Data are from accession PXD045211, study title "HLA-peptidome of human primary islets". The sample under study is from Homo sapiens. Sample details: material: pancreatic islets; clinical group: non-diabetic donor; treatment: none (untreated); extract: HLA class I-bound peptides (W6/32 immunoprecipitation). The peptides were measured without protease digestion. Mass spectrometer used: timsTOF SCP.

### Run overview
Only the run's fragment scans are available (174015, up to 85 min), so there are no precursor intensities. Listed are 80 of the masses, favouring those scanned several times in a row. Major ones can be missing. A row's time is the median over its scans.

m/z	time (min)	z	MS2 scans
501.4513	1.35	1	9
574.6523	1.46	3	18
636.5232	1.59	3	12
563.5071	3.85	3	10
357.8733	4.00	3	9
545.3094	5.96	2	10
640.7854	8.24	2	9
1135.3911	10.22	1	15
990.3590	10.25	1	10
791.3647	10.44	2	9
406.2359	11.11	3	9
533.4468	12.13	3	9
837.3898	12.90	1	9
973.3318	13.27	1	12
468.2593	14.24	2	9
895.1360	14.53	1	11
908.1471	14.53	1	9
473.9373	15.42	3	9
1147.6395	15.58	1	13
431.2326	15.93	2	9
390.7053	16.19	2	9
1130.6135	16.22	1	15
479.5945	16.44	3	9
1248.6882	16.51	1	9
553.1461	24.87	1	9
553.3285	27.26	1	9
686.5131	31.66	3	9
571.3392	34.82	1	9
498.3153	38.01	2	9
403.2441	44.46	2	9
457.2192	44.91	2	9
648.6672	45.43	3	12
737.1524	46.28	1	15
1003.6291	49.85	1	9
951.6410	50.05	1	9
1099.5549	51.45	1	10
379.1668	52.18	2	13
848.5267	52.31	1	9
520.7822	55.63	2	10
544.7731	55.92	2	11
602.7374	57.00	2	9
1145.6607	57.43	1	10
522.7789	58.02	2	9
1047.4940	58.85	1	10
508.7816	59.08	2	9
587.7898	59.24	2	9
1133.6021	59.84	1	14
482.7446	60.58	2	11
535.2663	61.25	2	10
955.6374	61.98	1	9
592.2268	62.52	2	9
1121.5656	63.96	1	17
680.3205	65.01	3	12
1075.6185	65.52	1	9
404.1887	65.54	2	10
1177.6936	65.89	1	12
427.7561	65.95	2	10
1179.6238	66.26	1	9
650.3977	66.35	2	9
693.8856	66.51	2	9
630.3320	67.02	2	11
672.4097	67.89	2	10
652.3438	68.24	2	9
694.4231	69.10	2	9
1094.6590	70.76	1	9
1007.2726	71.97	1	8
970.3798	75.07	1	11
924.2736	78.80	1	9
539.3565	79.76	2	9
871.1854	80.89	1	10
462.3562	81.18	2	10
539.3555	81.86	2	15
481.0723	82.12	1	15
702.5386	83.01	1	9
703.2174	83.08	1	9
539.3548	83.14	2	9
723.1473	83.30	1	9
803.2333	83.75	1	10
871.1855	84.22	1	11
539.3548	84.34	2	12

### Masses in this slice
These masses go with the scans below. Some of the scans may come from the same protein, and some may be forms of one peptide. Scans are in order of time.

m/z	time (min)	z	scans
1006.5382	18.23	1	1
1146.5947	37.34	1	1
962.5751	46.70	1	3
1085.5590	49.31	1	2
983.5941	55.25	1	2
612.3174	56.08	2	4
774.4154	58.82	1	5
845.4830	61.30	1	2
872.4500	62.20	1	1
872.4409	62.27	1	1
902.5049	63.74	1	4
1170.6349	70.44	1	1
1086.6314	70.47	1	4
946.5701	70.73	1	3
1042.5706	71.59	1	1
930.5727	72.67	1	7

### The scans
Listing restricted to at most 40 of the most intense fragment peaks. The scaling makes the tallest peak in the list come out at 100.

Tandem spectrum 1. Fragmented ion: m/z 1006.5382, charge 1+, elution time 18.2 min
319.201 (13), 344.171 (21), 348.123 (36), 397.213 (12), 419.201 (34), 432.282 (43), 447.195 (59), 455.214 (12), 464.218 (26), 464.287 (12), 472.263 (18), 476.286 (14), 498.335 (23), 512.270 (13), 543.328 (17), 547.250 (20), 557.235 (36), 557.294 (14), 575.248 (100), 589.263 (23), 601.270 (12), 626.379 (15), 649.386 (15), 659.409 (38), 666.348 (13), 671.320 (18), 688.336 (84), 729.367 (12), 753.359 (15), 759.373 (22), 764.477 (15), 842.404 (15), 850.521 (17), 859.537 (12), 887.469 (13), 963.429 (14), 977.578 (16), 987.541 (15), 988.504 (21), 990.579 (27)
Interpreted peaks:
ion	m/z
b5	575.248
b6	688.336
b4	447.195
y4	432.282
y6	659.409
b5-H2O	557.235
b3	348.123
a4	419.201
b7	759.373
parent-H2O	988.504
a5	547.250
b8-H2O	842.404
y3	319.201
Peptide: MTDVQIATK
Match confidence: 0.99
Protein: Alpha-protein kinase 3 (ALPK3, Q96L96)

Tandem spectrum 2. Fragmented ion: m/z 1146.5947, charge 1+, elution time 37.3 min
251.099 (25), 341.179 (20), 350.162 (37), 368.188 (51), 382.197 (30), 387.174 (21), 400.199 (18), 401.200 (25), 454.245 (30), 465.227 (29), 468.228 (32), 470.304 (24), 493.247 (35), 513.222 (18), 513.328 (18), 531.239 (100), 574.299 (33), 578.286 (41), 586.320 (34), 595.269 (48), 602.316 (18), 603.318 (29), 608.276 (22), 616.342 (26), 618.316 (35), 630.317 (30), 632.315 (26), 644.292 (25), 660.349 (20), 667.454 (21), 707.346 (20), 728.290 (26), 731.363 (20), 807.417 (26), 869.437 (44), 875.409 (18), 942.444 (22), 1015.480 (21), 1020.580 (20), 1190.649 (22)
Interpreted peaks:
ion	m/z
b4	531.239
b5	630.317
y5	616.342
b8	1015.480
b6	731.363
b3	400.199
b4-H2O	513.222
a5	602.316
Peptide: YVHMVTHFI
Match confidence: 0.99
Protein: Bax inhibitor 1 (TMBIM6, P55061)

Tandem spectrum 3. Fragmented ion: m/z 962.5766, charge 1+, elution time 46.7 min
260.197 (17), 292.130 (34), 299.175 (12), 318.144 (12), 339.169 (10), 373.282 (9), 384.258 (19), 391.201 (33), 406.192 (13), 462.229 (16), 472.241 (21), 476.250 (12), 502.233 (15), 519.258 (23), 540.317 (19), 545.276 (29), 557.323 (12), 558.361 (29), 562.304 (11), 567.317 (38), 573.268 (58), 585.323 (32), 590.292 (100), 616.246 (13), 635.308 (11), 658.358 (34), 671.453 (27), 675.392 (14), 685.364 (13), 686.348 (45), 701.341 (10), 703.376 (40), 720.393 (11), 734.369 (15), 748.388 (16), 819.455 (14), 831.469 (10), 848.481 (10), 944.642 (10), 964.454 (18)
Interpreted peaks:
ion	m/z
b6	590.292
b6-NH3	573.268
b7-NH3	686.348
b7	703.376
b3	292.130
int YLN	391.201
y5	558.361
y6	671.453
b5	519.258
y2	260.197
int AYLN	462.229
b5-NH3	502.233
a7	675.392
b7-H2O	685.364
int LNA	299.175
a6	562.304
b8	831.469
y3	373.282
Peptide: GAYLNALKI
Match confidence: 0.99
Protein: Ubiquitin carboxyl-terminal hydrolase 9X (USP9X, Q93008) (or a close relative)

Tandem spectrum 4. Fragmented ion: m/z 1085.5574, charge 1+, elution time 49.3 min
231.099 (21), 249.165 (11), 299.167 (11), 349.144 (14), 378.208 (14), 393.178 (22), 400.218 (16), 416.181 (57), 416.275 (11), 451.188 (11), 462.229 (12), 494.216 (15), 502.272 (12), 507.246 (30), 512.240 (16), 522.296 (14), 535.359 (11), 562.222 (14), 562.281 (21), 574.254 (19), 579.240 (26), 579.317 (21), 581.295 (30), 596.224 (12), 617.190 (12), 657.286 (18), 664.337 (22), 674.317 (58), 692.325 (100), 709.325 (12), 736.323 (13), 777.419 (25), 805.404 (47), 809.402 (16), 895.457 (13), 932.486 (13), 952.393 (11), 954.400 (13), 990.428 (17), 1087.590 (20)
Interpreted peaks:
ion	m/z
b6	692.325
b6-H2O	674.317
int TEGQ	416.181
b7	805.404
b4	507.246
a7	777.419
a6	664.337
y5	579.317
y5-NH3	562.281
y7	809.402
b3	378.208
y4	522.296
int GQIY	462.229
a2	249.165
int GQI	299.167
Peptide: YITEGQIYV
Match confidence: 0.99
Protein: V-type proton ATPase subunit B, brain isoform (ATP6V1B2, P21281)

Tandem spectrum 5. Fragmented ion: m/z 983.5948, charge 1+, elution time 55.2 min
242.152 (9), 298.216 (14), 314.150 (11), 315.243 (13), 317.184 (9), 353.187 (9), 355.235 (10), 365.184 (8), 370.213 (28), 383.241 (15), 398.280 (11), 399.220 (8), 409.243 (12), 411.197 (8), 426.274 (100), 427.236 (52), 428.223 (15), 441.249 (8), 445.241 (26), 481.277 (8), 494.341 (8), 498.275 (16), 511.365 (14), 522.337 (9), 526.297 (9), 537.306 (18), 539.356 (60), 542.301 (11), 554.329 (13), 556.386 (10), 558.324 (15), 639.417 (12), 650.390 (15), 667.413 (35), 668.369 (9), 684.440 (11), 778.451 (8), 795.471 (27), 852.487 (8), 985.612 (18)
Interpreted peaks:
ion	m/z
b4	426.274
b5	539.356
y4-H2O	427.236
b6	667.413
int QIQ	370.213
b7	795.471
y4	445.241
int QIQQ	498.275
y5	558.324
b6-NH3	650.390
b3	298.216
a5	511.365
b4-NH3	409.243
a6	639.417
int QQG	314.150
a4	398.280
int LLQ	355.235
b5-NH3	522.337
int LQ	242.152
y3	317.184
b8	852.487
b7-NH3	778.451
Peptide: ALLQIQQGL
Match confidence: 0.99
Protein: Ubiquilin-1 (UBQLN1, Q9UMX0) (or a close relative)

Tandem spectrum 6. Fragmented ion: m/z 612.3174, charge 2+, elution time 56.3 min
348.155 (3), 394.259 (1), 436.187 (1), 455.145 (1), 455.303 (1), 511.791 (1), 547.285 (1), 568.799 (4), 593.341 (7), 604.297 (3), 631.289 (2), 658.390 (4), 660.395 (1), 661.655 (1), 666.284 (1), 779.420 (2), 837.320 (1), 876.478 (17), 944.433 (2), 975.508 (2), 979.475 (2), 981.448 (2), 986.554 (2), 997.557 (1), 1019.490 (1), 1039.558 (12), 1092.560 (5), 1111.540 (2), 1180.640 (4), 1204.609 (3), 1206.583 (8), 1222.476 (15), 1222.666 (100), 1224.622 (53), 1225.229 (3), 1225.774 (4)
Interpreted peaks:
ion	m/z
y7	876.478
y5	593.341
y9 2+	568.799
b3	348.155
y6	779.420
b5	631.289
Peptide: SPYPWPLNHI
Match confidence: 0.99
Protein: Metaxin-2 (MTX2, O75431)

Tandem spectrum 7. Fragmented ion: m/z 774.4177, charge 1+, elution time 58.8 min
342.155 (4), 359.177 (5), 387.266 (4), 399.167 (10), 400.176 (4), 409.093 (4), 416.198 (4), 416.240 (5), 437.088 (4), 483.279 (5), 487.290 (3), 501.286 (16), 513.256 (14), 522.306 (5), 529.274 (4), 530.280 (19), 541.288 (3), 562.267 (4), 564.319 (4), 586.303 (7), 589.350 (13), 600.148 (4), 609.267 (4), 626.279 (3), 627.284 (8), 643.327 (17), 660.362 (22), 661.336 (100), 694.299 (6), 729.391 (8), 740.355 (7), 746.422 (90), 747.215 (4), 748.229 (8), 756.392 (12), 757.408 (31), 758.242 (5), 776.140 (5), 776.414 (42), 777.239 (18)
Interpreted peaks:
ion	m/z
parent-NH3	757.408
y7	660.362
b7	643.327
a5	501.286
parent-H2O	756.392
b4-NH3	399.167
b6	586.303
b3	359.177
y5	416.240
b4-NH3 M+1	400.176
b4	416.198
b5	529.274
b7-NH3	626.279
Peptide: NPFGLGGL
Match confidence: 0.95
Protein: Ubiquilin-1 (UBQLN1, Q9UMX0)

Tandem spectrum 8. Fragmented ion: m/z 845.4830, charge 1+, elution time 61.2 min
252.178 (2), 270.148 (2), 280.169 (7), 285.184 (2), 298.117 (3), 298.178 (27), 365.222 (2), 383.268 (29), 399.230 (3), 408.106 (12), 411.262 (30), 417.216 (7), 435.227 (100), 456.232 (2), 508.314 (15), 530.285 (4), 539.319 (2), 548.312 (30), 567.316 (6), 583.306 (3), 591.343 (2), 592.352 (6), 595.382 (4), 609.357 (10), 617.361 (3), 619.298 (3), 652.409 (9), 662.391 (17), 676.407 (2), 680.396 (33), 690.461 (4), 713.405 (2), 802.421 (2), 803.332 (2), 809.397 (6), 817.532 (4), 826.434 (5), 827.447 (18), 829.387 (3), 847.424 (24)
Interpreted peaks:
ion	m/z
y4	435.227
b7	680.396
b4	411.262
y5	548.312
a4	383.268
b3	298.178
b7-H2O	662.391
b5	508.314
b6	609.357
a7	652.409
y4-H2O	417.216
int PTA	270.148
b6-H2O	591.343
Peptide: PSILPTAF
Match confidence: 0.99
Protein: Bax inhibitor 1 (TMBIM6, P55061)

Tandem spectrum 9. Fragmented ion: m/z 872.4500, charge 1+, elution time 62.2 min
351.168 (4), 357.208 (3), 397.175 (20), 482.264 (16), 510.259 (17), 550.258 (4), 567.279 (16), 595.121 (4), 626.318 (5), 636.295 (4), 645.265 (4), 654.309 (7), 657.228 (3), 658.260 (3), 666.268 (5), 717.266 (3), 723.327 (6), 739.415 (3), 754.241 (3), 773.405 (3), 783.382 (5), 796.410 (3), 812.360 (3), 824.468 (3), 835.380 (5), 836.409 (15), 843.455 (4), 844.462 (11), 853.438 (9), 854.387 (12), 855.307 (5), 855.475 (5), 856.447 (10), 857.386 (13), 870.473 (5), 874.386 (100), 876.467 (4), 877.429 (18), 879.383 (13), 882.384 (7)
Interpreted peaks:
ion	m/z
b4	397.175
b5	510.259
a5	482.264
b6	567.279
b7	654.309
b8-H2O	723.327
a7	626.318
b7-H2O	636.295
b6-NH3	550.258
Peptide: (pyro)-QVADLGSSL
Match confidence: 0.99
Protein: Ubiquitin carboxyl-terminal hydrolase 9X (USP9X, Q93008)

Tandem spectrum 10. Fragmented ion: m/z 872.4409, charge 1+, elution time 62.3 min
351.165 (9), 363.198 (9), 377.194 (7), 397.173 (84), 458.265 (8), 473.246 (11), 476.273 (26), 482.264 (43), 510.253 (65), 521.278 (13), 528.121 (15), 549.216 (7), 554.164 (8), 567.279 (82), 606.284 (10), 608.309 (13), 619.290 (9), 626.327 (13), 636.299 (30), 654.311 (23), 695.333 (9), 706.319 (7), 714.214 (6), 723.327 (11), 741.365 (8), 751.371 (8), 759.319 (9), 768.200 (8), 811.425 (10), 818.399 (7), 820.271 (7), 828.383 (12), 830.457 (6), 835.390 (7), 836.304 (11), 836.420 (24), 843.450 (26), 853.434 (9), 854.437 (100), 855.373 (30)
Same precursor as scan 9 and at about the same time. Recurring here: that scan's b4, b5, b6 and b7.
Interpreted peaks:
ion	m/z
b4	397.173
b6	567.279
b5	510.253
a5	482.264
b7-H2O	636.299
y5	476.273
b7	654.311
b8-H2O	723.327
y5-H2O	458.265
Peptide: (pyro)-QVADLGSSL
Match confidence: 0.99
Protein: Ubiquitin carboxyl-terminal hydrolase 9X (USP9X, Q93008)

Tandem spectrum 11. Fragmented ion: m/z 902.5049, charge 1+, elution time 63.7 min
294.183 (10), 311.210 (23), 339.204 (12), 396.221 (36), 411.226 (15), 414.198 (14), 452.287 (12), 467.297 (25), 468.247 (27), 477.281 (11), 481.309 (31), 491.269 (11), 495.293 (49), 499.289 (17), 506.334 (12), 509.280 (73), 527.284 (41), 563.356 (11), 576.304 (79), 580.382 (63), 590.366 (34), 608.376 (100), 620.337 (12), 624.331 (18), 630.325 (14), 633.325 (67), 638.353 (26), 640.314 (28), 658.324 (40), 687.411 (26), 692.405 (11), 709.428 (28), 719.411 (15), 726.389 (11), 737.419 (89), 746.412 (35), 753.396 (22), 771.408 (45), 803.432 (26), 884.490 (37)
Interpreted peaks:
ion	m/z
b7	608.376
b8	737.419
y5	576.304
y6	633.325
a7	580.382
b6	495.293
parent-H2O	884.490
y7	746.412
b7-H2O	590.366
a8	709.428
y8	803.432
a6	467.297
b8-H2O	719.411
int PALE	411.226
int LGPA	339.204
b6-H2O	477.281
Peptide: VGLGPALEF
Match confidence: 0.99
Protein: Bax inhibitor 1 (TMBIM6, P55061)

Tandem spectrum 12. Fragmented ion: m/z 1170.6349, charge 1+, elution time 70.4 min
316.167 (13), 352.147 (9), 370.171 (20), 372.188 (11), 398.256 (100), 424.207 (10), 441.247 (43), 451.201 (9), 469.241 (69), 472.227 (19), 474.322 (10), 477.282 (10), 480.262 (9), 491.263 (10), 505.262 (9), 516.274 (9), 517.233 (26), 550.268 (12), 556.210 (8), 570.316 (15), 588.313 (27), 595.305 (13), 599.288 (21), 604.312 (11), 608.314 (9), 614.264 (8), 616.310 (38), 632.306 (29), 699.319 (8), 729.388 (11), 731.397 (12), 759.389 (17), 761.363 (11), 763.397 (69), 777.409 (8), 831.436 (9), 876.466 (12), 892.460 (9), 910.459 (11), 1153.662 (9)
Interpreted peaks:
ion	m/z
y7	763.397
b7-H2O	759.389
y5	595.305
b8	876.466
y8	910.459
a4	477.282
b4	505.262
y8-H2O	892.460
b7	777.409
Peptide: FIFPASNVYL
Match confidence: 0.99
Protein: Ubiquitin carboxyl-terminal hydrolase 9X (USP9X, Q93008)

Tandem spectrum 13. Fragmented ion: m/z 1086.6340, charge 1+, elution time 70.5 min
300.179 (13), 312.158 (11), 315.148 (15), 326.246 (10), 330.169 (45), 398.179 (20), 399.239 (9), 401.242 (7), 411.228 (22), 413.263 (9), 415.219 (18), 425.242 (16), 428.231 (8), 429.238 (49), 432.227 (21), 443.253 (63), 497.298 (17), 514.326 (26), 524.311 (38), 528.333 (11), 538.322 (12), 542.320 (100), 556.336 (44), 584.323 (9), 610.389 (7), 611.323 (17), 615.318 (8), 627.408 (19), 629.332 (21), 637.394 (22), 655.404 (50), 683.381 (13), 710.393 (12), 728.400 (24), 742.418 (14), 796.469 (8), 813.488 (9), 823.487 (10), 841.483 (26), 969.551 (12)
Interpreted peaks:
ion	m/z
b5	542.320
int LSEL	443.253
b6	655.404
b4	429.238
int LSE	330.169
b5-H2O	524.311
b7	841.483
a5	514.326
b6-H2O	637.394
b4-H2O	411.228
y3	432.227
a6	627.408
int WQ	315.148
b8	969.551
int LSE-H2O	312.158
b7-H2O	823.487
int LLW	413.263
a7	813.488
int LWQ	428.231
a4	401.242
Peptide: VLSELLWQV
Match confidence: 0.99
Protein: Ubiquitin carboxyl-terminal hydrolase 9X (USP9X, Q93008) (or a close relative)

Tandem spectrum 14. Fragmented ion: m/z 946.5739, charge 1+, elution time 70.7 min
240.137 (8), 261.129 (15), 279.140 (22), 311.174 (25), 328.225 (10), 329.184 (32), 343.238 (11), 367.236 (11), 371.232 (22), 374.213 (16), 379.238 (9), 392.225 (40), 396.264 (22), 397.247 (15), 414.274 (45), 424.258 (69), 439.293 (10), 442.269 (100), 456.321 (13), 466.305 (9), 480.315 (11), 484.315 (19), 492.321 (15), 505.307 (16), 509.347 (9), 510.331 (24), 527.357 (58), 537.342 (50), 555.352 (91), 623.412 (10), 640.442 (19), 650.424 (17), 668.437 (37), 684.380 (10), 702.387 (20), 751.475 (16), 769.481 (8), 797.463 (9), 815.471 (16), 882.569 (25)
Interpreted peaks:
ion	m/z
b5	442.269
b6	555.352
b5-H2O	424.258
a6	527.357
b6-H2O	537.342
a5	414.274
y3	392.225
b7	668.437
b4	329.184
parent-CH4SO	882.569
b4-H2O	311.174
int LGSL	371.232
y2	279.140
a7	640.442
b7-H2O	650.424
b8-CH4SO	751.475
y4	505.307
b8	815.471
y3-H2O	374.213
y2-H2O	261.129
y3-CH4SO	328.225
b8-H2O	797.463
Peptide: ALGSLILM(ox)I
Match confidence: 0.95
Protein: Bax inhibitor 1 (TMBIM6, P55061)

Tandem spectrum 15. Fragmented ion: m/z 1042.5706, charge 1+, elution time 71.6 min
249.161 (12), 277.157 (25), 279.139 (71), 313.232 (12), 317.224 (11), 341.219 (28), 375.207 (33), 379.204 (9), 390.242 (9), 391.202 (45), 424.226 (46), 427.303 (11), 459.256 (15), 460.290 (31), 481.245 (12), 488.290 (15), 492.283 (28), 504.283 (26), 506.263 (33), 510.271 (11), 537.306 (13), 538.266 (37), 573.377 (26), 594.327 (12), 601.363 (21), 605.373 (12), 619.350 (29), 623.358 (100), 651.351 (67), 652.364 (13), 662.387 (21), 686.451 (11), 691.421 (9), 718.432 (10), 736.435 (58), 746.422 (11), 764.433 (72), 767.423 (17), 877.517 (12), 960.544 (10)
Interpreted peaks:
ion	m/z
a6	623.358
b7	764.433
y2	279.139
b6	651.351
a7	736.435
b3	424.226
y5	506.263
int FLGG	375.207
y6	619.350
int LGGI	341.219
b2	277.157
b4	537.306
b6 M+1	652.364
b8	877.517
a2	249.161
b5	594.327
b7-H2O	746.422
Peptide: YLFLGGILM(ox)
Match confidence: 0.99
Protein: Bax inhibitor 1 (TMBIM6, P55061)

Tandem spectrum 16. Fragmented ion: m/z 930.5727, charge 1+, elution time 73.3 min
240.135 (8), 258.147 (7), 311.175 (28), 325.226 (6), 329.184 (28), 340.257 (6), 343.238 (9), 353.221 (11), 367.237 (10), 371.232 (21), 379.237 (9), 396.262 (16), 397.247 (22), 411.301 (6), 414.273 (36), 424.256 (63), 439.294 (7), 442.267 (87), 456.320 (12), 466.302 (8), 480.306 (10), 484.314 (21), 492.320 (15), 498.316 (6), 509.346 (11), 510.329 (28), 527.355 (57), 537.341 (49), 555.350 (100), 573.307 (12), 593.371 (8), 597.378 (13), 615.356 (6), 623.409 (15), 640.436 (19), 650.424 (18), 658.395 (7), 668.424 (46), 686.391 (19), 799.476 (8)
Relative to scan 14, the neutral mass is about 16.00 Da lighter. The peaks in common include scan 14's b4, b5 and b6. Moved by the same mass: that scan's b8 to 799.476.
Interpreted peaks:
ion	m/z
b6	555.350
b5	442.267
b5-H2O	424.256
a6	527.355
b6-H2O	537.341
a5	414.273
b4	329.184
b4-H2O	311.175
int LGSL	371.232
b7-H2O	650.424
b8	799.476
int LGS-H2O	240.135
int LGS	258.147
int LIL	340.257
Peptide: ALGSLILMI
Match confidence: 0.85
Protein: Bax inhibitor 1 (TMBIM6, P55061)

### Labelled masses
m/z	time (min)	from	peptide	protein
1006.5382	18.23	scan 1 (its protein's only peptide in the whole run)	MTDVQIATK	ALPK3 (rests on one peptide)
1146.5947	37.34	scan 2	YVHMVTHFI	TMBIM6
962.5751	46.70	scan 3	GAYLNALKI	USP9X (or a close relative)
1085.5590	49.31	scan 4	YITEGQIYV	ATP6V1B2
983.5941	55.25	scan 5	ALLQIQQGL	UBQLN1 (or a close relative)
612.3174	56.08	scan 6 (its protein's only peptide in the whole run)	SPYPWPLNHI	MTX2 (rests on one peptide)
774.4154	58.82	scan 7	NPFGLGGL	UBQLN1
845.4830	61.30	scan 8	PSILPTAF	TMBIM6
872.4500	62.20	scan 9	(pyro)-QVADLGSSL	USP9X
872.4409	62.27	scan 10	(pyro)-QVADLGSSL	USP9X
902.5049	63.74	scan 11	VGLGPALEF	TMBIM6
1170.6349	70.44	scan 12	FIFPASNVYL	USP9X
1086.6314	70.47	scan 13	VLSELLWQV	USP9X (or a close relative)
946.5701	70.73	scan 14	ALGSLILM(ox)I	TMBIM6
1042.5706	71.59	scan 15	YLFLGGILM(ox)	TMBIM6
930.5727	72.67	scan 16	ALGSLILMI	TMBIM6

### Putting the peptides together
- Scans 2, 8, 11, 14, 15 and 16: 5 peptides of Bax inhibitor 1 (TMBIM6, P55061). These scans cover residues 46-54, 61-69, 97-105, 111-118 and 140-148 of its 237 residues.
- Scans 3, 9, 10, 12 and 13: 4 peptides of Ubiquitin carboxyl-terminal hydrolase 9X (USP9X, Q93008). These scans cover residues 1023-1031, 1146-1154, 1466-1475 and 2317-2325 of its 2554 residues. 2 of the peptides could also come from a close relative.
- Scans 5 and 7: 2 peptides of Ubiquilin-1 (UBQLN1, Q9UMX0). These scans cover residues 145-152 and 462-470 of its 589 residues. 1 of the peptides could also come from a close relative.